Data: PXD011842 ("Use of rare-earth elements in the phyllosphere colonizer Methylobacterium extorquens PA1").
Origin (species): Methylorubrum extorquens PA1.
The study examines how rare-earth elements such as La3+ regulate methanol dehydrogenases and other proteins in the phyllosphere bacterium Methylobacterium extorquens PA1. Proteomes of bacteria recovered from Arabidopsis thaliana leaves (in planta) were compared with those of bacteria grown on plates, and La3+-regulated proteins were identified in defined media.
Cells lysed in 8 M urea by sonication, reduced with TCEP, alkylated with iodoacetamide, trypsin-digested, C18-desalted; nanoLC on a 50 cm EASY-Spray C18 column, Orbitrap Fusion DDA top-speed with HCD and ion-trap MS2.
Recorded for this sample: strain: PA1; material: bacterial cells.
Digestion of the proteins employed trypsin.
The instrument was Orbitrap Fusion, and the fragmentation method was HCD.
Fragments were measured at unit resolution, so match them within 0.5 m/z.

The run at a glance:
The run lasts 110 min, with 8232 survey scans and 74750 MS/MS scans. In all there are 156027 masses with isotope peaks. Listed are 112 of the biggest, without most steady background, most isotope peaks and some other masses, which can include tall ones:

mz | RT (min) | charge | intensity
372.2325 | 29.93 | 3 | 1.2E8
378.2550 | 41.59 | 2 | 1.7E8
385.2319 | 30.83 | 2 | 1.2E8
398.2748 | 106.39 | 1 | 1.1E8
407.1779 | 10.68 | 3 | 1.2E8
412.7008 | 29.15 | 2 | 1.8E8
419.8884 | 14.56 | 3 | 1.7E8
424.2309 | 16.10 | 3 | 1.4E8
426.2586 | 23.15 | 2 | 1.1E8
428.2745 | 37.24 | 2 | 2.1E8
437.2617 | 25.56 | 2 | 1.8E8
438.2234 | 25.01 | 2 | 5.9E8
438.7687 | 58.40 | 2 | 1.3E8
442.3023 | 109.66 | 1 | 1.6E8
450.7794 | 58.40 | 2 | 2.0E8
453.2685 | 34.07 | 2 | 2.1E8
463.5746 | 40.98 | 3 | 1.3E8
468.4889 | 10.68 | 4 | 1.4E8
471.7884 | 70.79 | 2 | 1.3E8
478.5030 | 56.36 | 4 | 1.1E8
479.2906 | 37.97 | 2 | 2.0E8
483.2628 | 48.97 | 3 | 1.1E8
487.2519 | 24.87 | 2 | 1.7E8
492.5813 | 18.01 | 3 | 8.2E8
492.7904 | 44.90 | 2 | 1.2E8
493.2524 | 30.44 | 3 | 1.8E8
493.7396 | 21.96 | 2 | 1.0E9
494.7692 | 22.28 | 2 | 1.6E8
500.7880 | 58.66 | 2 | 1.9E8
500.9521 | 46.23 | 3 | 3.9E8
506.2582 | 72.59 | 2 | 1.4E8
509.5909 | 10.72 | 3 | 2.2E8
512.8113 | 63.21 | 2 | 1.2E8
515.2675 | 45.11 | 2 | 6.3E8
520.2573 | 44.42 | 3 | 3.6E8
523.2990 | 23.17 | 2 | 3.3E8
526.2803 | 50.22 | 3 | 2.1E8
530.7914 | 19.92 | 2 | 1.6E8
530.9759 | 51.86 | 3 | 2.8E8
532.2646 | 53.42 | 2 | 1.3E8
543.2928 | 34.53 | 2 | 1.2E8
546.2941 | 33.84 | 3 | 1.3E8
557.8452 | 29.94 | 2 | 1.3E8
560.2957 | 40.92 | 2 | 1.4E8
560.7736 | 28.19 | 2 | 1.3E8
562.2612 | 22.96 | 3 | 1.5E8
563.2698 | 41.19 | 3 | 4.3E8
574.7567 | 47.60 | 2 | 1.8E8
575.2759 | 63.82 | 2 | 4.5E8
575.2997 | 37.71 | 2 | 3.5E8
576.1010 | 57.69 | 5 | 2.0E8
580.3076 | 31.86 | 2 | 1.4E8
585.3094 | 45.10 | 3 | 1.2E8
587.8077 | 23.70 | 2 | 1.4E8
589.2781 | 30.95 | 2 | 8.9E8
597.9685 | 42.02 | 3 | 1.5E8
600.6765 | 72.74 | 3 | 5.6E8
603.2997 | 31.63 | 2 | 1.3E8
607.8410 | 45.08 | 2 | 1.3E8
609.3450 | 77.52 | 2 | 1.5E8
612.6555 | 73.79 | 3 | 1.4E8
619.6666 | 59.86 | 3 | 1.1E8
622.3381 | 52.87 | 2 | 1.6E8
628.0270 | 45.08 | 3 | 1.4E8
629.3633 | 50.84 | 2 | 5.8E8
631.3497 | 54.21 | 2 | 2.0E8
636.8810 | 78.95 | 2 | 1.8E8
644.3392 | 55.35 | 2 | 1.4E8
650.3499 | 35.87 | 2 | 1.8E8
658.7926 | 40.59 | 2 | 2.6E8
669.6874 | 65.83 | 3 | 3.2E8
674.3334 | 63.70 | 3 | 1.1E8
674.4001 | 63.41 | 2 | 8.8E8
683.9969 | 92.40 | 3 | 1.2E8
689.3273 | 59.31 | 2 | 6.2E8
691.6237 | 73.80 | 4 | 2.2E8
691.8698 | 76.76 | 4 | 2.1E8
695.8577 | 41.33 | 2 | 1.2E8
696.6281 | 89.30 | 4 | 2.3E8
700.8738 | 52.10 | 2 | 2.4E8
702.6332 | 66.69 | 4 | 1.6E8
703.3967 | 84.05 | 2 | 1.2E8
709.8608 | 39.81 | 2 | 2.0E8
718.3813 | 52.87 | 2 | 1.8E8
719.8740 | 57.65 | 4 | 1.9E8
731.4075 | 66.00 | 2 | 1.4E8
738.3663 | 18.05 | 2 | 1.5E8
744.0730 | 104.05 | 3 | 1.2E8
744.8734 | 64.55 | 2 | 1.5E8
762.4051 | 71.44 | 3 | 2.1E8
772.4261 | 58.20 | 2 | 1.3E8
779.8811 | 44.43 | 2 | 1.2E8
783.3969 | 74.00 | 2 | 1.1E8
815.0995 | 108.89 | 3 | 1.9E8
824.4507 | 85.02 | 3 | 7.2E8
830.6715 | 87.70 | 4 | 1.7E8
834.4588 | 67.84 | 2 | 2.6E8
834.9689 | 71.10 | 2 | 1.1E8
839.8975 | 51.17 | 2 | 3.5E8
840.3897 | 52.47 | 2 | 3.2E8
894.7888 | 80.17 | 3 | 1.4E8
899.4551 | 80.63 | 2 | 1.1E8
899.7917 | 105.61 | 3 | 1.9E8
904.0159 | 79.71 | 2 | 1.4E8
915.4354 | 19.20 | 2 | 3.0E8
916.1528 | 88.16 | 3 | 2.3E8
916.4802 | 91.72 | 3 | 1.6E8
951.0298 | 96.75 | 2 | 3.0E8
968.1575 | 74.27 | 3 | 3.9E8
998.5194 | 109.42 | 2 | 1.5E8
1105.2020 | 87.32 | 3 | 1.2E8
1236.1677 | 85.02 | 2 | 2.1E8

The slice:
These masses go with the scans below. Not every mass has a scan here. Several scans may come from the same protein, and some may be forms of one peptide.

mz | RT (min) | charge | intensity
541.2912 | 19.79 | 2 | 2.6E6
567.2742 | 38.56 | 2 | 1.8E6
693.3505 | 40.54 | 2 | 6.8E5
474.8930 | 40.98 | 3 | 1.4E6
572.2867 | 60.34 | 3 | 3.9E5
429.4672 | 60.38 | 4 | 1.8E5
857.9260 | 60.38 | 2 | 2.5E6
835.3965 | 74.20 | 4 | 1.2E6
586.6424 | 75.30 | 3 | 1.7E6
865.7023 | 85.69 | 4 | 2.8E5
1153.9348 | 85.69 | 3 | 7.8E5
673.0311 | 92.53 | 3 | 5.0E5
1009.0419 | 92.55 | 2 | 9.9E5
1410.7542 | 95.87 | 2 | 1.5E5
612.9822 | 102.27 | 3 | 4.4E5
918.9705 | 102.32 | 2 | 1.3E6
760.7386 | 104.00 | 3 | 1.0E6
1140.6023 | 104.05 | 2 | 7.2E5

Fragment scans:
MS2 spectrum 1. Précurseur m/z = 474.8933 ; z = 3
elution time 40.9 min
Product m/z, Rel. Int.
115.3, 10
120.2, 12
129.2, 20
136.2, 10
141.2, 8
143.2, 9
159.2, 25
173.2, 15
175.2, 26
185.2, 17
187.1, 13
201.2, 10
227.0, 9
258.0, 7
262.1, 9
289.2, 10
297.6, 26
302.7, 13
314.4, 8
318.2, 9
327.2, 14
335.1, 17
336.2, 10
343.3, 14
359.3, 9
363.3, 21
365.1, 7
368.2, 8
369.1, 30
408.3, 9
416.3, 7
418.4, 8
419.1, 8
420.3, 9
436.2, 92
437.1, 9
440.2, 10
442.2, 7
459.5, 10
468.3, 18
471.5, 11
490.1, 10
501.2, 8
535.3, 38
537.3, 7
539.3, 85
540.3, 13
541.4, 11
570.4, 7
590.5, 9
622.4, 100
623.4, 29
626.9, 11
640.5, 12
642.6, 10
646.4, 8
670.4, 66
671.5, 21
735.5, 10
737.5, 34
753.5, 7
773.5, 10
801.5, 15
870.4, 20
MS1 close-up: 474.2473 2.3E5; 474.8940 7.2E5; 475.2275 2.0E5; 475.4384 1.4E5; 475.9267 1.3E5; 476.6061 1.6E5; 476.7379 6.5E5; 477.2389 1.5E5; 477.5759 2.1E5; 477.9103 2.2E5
Proposed sequence: GLRPDMMSVTC[Carbamidomethyl]R 99%
Fragment assignments: 143.2 -> a2, 175.2 -> y1, 318.2 -> y2-NH3, 327.2 -> b3, 335.1 -> y2, 368.2 -> y6-H2O 2+, 436.2 -> y3, 437.1 -> y3 iso1, 535.3 -> y4, 539.3 -> b5, 540.3 -> b5 iso1, 622.4 -> y5, 623.4 -> y5 iso1, 626.9 -> y10 2+, 670.4 -> b6, 671.5 -> b6 iso1, 753.5 -> y6, 801.5 -> b7, 870.4 -> b8-H2O

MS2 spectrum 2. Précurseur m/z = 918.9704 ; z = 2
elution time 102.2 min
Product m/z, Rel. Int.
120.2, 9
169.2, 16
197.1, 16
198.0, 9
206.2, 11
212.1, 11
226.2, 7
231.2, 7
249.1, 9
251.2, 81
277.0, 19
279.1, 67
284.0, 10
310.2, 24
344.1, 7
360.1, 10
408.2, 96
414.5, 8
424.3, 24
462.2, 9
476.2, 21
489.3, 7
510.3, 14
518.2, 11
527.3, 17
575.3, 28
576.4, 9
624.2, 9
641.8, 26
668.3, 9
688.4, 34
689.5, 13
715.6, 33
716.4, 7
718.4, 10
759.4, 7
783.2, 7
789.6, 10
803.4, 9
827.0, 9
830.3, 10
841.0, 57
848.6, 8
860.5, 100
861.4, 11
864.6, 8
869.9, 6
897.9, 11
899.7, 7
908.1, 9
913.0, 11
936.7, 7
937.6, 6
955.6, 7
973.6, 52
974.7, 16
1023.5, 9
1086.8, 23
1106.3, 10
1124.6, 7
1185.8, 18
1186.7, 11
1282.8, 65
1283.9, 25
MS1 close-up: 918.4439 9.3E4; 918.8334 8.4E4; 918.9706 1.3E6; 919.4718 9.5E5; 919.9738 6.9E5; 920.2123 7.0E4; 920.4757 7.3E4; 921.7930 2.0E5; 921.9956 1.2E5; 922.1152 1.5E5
Proposed sequence: MFEFPVLIGDIGGTNAR 99%
Fragment assignments: 120.2 -> immonium F, 251.2 -> a2, 279.1 -> b2, 360.1 -> y3, 408.2 -> b3, 518.2 -> y5, 527.3 -> a4, 575.3 -> y6, 576.4 -> y6 iso1, 688.4 -> y7, 689.5 -> y7 iso1, 715.6 -> y14 2+, 803.4 -> y8, 860.5 -> y9, 861.4 -> y9 iso1, 864.6 -> b7, 955.6 -> y10-H2O, 973.6 -> y10, 974.7 -> y10 iso1, 1086.8 -> y11, 1185.8 -> y12, 1186.7 -> y12 iso1, 1282.8 -> y13, 1283.9 -> y13 iso1

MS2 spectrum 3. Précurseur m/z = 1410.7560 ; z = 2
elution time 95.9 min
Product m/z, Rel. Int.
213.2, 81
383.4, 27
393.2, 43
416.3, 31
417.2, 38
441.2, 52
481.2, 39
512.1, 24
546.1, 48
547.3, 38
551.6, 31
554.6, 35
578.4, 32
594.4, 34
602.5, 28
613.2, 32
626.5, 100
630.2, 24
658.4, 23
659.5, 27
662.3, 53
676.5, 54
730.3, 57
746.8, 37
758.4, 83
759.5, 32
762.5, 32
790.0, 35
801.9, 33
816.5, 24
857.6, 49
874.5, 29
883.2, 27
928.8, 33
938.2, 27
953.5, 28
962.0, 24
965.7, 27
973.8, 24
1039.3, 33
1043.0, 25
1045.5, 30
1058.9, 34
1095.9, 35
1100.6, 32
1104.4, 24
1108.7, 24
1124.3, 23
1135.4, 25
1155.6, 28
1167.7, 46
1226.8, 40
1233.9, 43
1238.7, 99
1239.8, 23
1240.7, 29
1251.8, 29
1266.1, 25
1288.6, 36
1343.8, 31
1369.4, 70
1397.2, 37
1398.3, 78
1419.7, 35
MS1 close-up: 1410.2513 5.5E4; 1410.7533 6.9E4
Proposed sequence: VALVNDYVPVAAGAAGIAPDDLTPIGPSR selected as M+1 90%
Fragment assignments: 383.4 -> b4, 416.3 -> y4, 594.4 -> b6-H2O, 626.5 -> y6, 758.4 -> b7-NH3, 759.5 -> b7-NH3 iso1, 874.5 -> b8, 953.5 -> b9-H2O, 973.8 -> y21 2+, 1167.7 -> y11, 1238.7 -> y12, 1239.8 -> y12 iso1, 1251.8 -> b13-H2O

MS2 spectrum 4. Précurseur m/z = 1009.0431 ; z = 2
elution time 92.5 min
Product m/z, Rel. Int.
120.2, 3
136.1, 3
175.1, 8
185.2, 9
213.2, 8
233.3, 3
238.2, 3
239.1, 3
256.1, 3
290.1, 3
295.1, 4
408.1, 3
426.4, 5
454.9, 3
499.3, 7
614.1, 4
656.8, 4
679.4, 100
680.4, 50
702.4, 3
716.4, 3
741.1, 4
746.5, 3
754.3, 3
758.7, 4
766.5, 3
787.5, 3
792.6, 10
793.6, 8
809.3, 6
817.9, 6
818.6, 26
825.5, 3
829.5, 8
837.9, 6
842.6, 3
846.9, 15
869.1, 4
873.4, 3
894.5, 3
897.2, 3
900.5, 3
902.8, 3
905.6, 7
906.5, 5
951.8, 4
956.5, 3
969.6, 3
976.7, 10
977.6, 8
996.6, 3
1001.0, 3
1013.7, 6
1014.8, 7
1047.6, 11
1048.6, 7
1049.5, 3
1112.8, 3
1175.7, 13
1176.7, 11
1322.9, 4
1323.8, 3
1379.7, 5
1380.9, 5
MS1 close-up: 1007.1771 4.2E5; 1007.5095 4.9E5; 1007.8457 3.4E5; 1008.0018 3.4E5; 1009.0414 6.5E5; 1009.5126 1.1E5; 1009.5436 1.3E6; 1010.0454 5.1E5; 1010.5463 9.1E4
Proposed sequence: LVLGPGTGFGAAALIPYEDR 99%
Fragment assignments: 120.2 -> immonium F, 136.1 -> immonium Y, 175.1 -> y1, 185.2 -> a2, 213.2 -> b2, 679.4 -> y5, 680.4 -> y5 iso1, 792.6 -> y6, 842.6 -> b9, 846.9 -> y17 2+, 905.6 -> y7, 906.5 -> y7 iso1, 976.7 -> y8, 1013.7 -> a12, 1047.6 -> y9, 1048.6 -> y9 iso1, 1112.8 -> b13, 1175.7 -> y11, 1176.7 -> y11 iso1, 1379.7 -> y13

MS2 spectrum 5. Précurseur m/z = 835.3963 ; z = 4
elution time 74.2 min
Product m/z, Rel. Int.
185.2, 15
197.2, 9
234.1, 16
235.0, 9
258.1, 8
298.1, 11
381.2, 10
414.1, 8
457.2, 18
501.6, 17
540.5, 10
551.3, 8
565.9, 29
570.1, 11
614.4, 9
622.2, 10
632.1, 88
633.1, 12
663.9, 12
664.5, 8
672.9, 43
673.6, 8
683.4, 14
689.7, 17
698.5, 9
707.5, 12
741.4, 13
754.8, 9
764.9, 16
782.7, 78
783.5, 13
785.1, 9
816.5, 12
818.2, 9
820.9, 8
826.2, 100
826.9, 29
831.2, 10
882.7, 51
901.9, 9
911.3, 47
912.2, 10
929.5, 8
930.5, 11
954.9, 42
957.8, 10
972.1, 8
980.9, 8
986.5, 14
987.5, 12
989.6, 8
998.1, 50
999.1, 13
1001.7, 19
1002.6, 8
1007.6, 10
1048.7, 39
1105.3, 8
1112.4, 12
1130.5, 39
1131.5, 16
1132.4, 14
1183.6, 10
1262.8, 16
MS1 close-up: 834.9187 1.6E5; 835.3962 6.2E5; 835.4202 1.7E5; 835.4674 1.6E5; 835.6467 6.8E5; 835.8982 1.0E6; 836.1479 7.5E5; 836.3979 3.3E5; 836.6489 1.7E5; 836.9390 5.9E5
Proposed sequence: AGGDGSLC[Carbamidomethyl]DPAEITSSGLSGEDPHAHAALALFSK 90%
Fragment assignments: 234.1 -> y2, 381.2 -> y3, 632.1 -> y12 2+, 672.9 -> b14 2+, 689.7 -> y13 2+, 782.7 -> y15 2+, 826.2 -> y16 2+, 831.2 -> p-H2O 4+, 882.7 -> y17 2+, 911.3 -> y18 2+, 930.5 -> b10, 954.9 -> y19 2+, 957.8 -> y9, 998.1 -> y20 2+, 1048.7 -> y21 2+, 1105.3 -> y22 2+, 1112.4 -> b12-H2O, 1130.5 -> b12, 1131.5 -> b12 iso1, 1262.8 -> y12

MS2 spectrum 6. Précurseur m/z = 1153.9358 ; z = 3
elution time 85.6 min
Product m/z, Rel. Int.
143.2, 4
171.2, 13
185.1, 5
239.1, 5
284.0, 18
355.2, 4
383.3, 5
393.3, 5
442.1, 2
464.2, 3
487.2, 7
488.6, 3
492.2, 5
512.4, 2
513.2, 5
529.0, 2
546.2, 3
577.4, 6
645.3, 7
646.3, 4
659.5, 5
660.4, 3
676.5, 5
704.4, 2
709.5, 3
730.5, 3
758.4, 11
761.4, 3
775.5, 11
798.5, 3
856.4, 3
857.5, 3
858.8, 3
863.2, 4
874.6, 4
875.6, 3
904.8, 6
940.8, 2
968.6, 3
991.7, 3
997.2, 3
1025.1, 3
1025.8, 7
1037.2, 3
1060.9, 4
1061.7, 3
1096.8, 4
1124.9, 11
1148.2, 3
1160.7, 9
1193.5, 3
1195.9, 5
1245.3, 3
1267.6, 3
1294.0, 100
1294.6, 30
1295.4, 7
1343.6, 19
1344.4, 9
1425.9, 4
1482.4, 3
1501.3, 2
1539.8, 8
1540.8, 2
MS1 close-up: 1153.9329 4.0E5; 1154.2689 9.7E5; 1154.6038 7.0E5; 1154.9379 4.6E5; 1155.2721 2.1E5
Proposed sequence: VALVNDYVPVAAGAAGIAPDDLTPIGPSRGDASGPR 90%
Fragment assignments: 143.2 -> a2, 171.2 -> b2, 284.0 -> b3, 383.3 -> b4, 487.2 -> y5, 529.0 -> y11 2+, 659.5 -> y7, 758.4 -> b7-NH3, 775.5 -> b7, 874.6 -> b8, 904.8 -> y18 2+, 1025.1 -> y21 2+, 1060.9 -> y22 2+, 1124.9 -> y24 2+, 1245.3 -> y27 2+, 1294.0 -> y28 2+, 1343.6 -> y29 2+, 1482.4 -> y31 2+

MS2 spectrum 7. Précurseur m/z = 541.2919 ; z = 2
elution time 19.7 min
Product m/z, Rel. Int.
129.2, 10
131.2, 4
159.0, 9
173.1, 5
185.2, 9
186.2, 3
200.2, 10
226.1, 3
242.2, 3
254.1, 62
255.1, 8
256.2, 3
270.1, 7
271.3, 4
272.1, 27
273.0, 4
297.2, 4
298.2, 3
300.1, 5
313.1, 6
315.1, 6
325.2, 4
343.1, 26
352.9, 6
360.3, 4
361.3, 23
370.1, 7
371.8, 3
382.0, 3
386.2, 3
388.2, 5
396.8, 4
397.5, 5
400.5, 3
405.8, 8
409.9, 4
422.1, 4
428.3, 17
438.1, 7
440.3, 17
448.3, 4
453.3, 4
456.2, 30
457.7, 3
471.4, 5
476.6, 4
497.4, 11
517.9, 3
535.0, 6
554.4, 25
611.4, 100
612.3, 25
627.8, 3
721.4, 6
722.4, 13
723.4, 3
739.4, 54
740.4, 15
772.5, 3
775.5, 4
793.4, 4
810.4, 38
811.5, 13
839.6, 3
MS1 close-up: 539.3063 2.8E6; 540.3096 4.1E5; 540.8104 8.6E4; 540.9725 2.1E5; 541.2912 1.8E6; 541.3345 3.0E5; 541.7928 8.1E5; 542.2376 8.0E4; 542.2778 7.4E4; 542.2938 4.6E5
Proposed sequence: ASLAQGGGPAPR 99%
Fragment assignments: 131.2 -> a2, 159.0 -> b2, 254.1 -> b3-H2O or y2-H2O, 272.1 -> y2 or b3, 343.1 -> y3 or b4, 405.8 -> y9 2+, 440.3 -> y4, 453.3 -> b5-H2O, 471.4 -> b5, 497.4 -> y5, 554.4 -> y6, 611.4 -> y7, 612.3 -> y7 iso1, 722.4 -> b9-NH3 or y8-NH3, 739.4 -> y8, 740.4 -> y8 iso1, 810.4 -> y9, 811.5 -> y9 iso1

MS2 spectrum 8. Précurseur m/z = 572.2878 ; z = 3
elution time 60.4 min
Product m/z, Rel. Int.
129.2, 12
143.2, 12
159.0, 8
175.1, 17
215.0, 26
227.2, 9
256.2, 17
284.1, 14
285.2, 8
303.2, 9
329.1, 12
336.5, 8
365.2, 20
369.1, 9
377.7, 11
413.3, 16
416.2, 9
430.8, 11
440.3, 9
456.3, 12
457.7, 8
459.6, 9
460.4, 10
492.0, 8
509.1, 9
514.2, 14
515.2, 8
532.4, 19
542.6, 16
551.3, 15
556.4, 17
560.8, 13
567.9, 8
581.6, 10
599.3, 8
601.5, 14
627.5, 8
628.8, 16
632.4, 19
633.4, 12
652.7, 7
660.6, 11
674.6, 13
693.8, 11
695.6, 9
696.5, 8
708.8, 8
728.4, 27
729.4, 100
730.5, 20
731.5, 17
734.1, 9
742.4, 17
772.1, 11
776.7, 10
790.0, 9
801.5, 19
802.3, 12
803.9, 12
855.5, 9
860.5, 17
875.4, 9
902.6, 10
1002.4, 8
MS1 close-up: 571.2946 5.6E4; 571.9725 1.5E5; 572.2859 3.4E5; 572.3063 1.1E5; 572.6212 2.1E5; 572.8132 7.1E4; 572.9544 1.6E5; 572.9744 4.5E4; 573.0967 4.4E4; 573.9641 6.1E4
Proposed sequence: NAVEAAGEIMPSEGLAR 99%
Fragment assignments: 175.1 -> y1, 365.2 -> y7 2+, 416.2 -> y4, 430.8 -> y8 2+, 556.4 -> b6, 632.4 -> y6, 729.4 -> y7, 730.5 -> y7 iso1, 742.4 -> b8, 855.5 -> b9, 860.5 -> y8

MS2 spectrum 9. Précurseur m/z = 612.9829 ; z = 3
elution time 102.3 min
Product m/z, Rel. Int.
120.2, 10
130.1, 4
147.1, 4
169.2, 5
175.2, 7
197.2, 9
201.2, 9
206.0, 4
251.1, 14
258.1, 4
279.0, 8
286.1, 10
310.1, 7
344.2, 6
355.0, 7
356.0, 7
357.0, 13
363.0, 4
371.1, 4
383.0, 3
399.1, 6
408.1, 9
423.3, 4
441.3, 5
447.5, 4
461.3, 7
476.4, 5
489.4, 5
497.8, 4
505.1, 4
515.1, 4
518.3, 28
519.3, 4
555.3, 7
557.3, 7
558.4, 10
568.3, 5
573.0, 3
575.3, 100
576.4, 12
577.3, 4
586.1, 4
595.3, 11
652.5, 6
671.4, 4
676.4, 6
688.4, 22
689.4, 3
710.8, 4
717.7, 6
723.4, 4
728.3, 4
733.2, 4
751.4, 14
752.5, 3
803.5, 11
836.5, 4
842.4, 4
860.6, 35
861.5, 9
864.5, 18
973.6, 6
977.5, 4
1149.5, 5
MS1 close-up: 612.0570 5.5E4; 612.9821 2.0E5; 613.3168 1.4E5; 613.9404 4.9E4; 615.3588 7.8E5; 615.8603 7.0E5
The same neutral mass as scan 2, in a different charge state and at about the same time. Recurring here: scan 2's b3, b7, y5, y6, y7, y8, y9 and y10.
Proposed sequence: MFEFPVLIGDIGGTNAR 99%
Fragment assignments: 120.2 -> immonium F, 175.2 -> y1, 251.1 -> a2, 279.0 -> b2, 408.1 -> b3, 461.3 -> y4, 489.4 -> b8 2+, 518.3 -> y5, 519.3 -> y5 iso1, 555.3 -> b4, 558.4 -> y6-NH3, 575.3 -> y6, 576.4 -> y6 iso1, 671.4 -> y7-NH3, 688.4 -> y7, 689.4 -> y7 iso1, 723.4 -> a6, 751.4 -> b6, 752.5 -> b6 iso1, 803.5 -> y8, 836.5 -> a7, 842.4 -> y9-H2O, 860.6 -> y9, 861.5 -> y9 iso1, 864.5 -> b7, 973.6 -> y10, 977.5 -> b8

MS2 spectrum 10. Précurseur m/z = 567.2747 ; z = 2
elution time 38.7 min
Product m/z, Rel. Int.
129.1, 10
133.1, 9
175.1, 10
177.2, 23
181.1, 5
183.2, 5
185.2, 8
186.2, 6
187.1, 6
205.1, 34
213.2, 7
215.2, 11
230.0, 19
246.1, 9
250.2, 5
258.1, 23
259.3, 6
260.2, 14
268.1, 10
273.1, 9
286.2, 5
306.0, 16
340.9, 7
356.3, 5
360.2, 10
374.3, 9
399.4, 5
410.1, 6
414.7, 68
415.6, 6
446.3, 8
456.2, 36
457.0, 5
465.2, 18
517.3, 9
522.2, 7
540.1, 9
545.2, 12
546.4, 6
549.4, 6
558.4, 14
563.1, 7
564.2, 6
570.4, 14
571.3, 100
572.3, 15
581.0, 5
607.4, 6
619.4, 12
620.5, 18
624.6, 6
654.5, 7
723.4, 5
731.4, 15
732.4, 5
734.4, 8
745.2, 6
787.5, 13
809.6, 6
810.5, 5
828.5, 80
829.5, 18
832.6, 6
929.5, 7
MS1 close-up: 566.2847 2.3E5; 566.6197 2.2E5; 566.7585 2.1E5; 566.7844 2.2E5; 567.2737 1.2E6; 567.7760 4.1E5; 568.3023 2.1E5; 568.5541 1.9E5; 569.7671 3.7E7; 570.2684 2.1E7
Proposed sequence: GFTPC[Carbamidomethyl]PEVAR 99%
Fragment assignments: 175.1 -> y1, 177.2 -> a2, 187.1 -> b2-H2O, 205.1 -> b2, 246.1 -> y2, 286.2 -> y5 2+, 306.0 -> b3, 414.7 -> y7 2+, 456.2 -> y4-H2O or y8-H2O 2+, 465.2 -> y8 2+, 545.2 -> b5-H2O, 558.4 -> p-H2O 2+, 563.1 -> b5, 571.3 -> y5, 572.3 -> y5 iso1, 731.4 -> y6, 732.4 -> y6 iso1, 828.5 -> y7, 829.5 -> y7 iso1, 929.5 -> y8

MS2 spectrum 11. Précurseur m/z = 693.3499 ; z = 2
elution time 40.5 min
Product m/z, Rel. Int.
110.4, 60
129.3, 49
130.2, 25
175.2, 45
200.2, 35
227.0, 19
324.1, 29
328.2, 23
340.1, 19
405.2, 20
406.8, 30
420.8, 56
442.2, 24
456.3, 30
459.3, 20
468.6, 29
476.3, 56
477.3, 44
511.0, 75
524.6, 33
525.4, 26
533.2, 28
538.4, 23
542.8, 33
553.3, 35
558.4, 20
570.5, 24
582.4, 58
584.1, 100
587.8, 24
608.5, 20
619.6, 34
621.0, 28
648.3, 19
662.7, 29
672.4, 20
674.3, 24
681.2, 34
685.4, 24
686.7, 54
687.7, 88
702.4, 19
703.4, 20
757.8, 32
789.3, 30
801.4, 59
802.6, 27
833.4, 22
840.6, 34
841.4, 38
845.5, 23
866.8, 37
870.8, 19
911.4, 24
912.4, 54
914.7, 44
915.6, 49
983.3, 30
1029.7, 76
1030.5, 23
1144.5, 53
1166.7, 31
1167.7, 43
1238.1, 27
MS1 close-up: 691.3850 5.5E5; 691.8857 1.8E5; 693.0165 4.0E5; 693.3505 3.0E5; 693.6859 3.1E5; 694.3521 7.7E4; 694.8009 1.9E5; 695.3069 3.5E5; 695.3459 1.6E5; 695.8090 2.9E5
Proposed sequence: unassigned

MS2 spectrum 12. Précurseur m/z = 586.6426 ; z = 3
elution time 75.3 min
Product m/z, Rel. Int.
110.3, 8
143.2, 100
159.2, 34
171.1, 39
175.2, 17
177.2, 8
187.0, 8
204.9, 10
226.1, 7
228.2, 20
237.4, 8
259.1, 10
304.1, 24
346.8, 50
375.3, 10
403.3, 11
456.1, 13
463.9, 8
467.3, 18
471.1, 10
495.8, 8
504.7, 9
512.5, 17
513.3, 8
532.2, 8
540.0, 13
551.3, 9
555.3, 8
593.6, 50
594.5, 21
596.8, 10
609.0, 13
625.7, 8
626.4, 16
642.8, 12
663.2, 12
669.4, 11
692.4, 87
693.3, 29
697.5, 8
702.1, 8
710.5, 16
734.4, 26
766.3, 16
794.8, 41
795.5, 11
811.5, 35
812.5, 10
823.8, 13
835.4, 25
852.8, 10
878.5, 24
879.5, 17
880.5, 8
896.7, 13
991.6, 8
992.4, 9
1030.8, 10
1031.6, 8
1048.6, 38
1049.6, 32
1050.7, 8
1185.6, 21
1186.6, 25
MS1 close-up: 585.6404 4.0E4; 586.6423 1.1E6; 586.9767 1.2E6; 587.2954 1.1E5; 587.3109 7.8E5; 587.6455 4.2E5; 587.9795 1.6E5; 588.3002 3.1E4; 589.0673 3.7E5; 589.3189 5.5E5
Proposed sequence: GLGFVVHGLWPQYER 99%
Fragment assignments: 110.3 -> immonium H, 143.2 -> a2, 159.2 -> immonium W, 171.1 -> b2, 175.2 -> y1, 228.2 -> b3, 304.1 -> y2, 346.8 -> y5 2+ or b7-H2O 2+, 375.3 -> b4 or b8-H2O 2+, 467.3 -> y3, 555.3 -> b6-H2O, 593.6 -> y9 2+, 642.8 -> y10 2+, 692.4 -> y5, 693.3 -> y5 iso1, 710.5 -> b7, 766.3 -> y12 2+, 794.8 -> y13 2+, 878.5 -> y6, 879.5 -> y6 iso1, 991.6 -> y7, 1048.6 -> y8, 1185.6 -> y9

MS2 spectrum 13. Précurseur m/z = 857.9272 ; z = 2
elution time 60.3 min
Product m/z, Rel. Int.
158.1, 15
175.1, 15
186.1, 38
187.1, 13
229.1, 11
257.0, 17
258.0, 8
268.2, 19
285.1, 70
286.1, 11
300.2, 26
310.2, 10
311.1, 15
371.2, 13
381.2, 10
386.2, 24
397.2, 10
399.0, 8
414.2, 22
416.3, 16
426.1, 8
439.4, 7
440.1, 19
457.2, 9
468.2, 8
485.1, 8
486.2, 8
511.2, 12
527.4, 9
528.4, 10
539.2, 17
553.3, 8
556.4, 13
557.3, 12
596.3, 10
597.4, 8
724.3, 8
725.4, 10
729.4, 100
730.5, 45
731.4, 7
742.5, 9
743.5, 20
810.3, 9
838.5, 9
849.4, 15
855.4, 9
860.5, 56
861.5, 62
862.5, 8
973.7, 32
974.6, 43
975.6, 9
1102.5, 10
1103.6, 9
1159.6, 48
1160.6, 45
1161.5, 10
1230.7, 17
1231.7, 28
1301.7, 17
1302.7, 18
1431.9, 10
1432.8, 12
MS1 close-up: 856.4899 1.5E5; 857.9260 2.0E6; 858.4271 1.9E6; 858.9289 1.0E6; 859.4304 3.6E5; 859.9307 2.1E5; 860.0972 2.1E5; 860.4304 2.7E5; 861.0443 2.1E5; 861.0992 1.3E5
Same neutral mass as scan 8, at another charge and at about the same time. Shared peaks include that scan's b6, b8, b9, y1, y4, y7 and y8.
Proposed sequence: NAVEAAGEIMPSEGLAR 99%
Fragment assignments: 158.1 -> a2 or y1-NH3, 175.1 -> y1, 186.1 -> b2, 229.1 -> y2-NH3, 268.2 -> b3-NH3, 285.1 -> b3, 386.2 -> a4, 397.2 -> b4-NH3, 414.2 -> b4, 416.3 -> y4, 457.2 -> a5, 468.2 -> b5-NH3, 485.1 -> b5, 527.4 -> y5-H2O, 528.4 -> a6 or y5-NH3, 539.2 -> b6-NH3, 556.4 -> b6, 596.3 -> b7-NH3, 724.3 -> b8-H2O, 725.4 -> b8-NH3, 729.4 -> y7, 730.5 -> y7 iso1, 742.5 -> b8, 838.5 -> b9-NH3, 855.4 -> b9, 860.5 -> y8, 973.7 -> y9, 1102.5 -> y10, 1103.6 -> y10 iso1, 1159.6 -> y11, 1160.6 -> y11 iso1, 1230.7 -> y12, 1301.7 -> y13

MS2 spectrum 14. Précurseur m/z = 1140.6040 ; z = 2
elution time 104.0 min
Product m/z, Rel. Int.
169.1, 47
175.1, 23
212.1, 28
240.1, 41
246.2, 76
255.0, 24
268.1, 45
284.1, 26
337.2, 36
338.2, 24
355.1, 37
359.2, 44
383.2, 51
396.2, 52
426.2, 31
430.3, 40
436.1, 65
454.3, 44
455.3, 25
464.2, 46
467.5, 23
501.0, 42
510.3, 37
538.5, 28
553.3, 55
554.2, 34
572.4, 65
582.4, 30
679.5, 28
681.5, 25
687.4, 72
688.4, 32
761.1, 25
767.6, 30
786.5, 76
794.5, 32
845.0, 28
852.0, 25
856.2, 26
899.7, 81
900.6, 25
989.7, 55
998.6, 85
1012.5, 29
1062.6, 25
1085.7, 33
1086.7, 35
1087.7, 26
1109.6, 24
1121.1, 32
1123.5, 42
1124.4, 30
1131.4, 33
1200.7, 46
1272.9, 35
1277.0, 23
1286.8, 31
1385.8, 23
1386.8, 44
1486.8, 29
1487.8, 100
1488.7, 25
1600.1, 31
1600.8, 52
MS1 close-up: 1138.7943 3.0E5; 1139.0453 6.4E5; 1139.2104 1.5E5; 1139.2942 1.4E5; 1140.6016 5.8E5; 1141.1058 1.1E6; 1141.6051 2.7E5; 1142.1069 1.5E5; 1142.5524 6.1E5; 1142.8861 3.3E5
Proposed sequence: VDAPAVQLTNADWLVDAAAIAR 99%
Fragment assignments: 175.1 -> y1, 246.2 -> y2, 268.1 -> b3-H2O, 359.2 -> y3, 383.2 -> b4, 430.3 -> y4, 454.3 -> b5, 553.3 -> b6, 572.4 -> y6, 681.5 -> b7, 687.4 -> y7, 688.4 -> y7 iso1, 786.5 -> y8, 794.5 -> b8, 899.7 -> y9, 900.6 -> y9 iso1, 1062.6 -> b11-H2O, 1085.7 -> y10, 1131.4 -> p-H2O 2+, 1200.7 -> y11, 1385.8 -> y13, 1486.8 -> y14

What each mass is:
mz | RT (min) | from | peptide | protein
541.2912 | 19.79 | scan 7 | ASLAQGGGPAPR | Glucokinase (A0AAX3WE28)
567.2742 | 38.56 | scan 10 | GFTPC[Carbamidomethyl]PEVAR | Ribonuclease T2 (A0AAX3WK43)
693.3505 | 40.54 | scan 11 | unassigned | -
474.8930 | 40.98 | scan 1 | GLRPDMMSVTC[Carbamidomethyl]R | Ribonuclease T2 (A0AAX3WK43)
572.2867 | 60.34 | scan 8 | NAVEAAGEIMPSEGLAR | Ribonuclease T2 (A0AAX3WK43)
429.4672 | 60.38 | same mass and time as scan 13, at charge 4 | NAVEAAGEIMPSEGLAR | Ribonuclease T2 (A0AAX3WK43)
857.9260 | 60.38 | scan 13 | NAVEAAGEIMPSEGLAR | Ribonuclease T2 (A0AAX3WK43)
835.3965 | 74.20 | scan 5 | AGGDGSLC[Carbamidomethyl]DPAEITSSGLSGEDPHAHAALALFSK | Glucokinase (A0AAX3WE28)
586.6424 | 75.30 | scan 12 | GLGFVVHGLWPQYER | Ribonuclease T2 (A0AAX3WK43)
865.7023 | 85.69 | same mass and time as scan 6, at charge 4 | VALVNDYVPVAAGAAGIAPDDLTPIGPSRGDASGPR | Glucokinase (A0AAX3WE28)
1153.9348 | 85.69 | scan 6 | VALVNDYVPVAAGAAGIAPDDLTPIGPSRGDASGPR | Glucokinase (A0AAX3WE28)
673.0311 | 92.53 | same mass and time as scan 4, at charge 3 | LVLGPGTGFGAAALIPYEDR | Glucokinase (A0AAX3WE28)
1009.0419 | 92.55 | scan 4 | LVLGPGTGFGAAALIPYEDR | Glucokinase (A0AAX3WE28)
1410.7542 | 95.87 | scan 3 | VALVNDYVPVAAGAAGIAPDDLTPIGPSR selected as M+1 | Glucokinase (A0AAX3WE28)
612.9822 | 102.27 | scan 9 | MFEFPVLIGDIGGTNAR | Glucokinase (A0AAX3WE28)
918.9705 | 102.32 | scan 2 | MFEFPVLIGDIGGTNAR | Glucokinase (A0AAX3WE28)
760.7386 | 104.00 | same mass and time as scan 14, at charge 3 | VDAPAVQLTNADWLVDAAAIAR | Glucokinase (A0AAX3WE28)
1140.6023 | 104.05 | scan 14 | VDAPAVQLTNADWLVDAAAIAR | Glucokinase (A0AAX3WE28)

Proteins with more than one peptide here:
- Scans 1, 8, 10, 12 and 13: 4 peptides of Ribonuclease T2 (KEC54_04595, A0AAX3WK43, Methylorubrum extorquens). These scans cover residues 69-83, 99-115, 173-184 and 201-210 of its 224 residues.
- Scans 2, 3, 4, 5, 6, 7, 9 and 14: 7 peptides of Glucokinase (KEC54_25330, A0AAX3WE28, Methylorubrum extorquens). These scans cover residues 1-17, 48-59, 69-90, 97-152 and 209-242 of its 333 residues.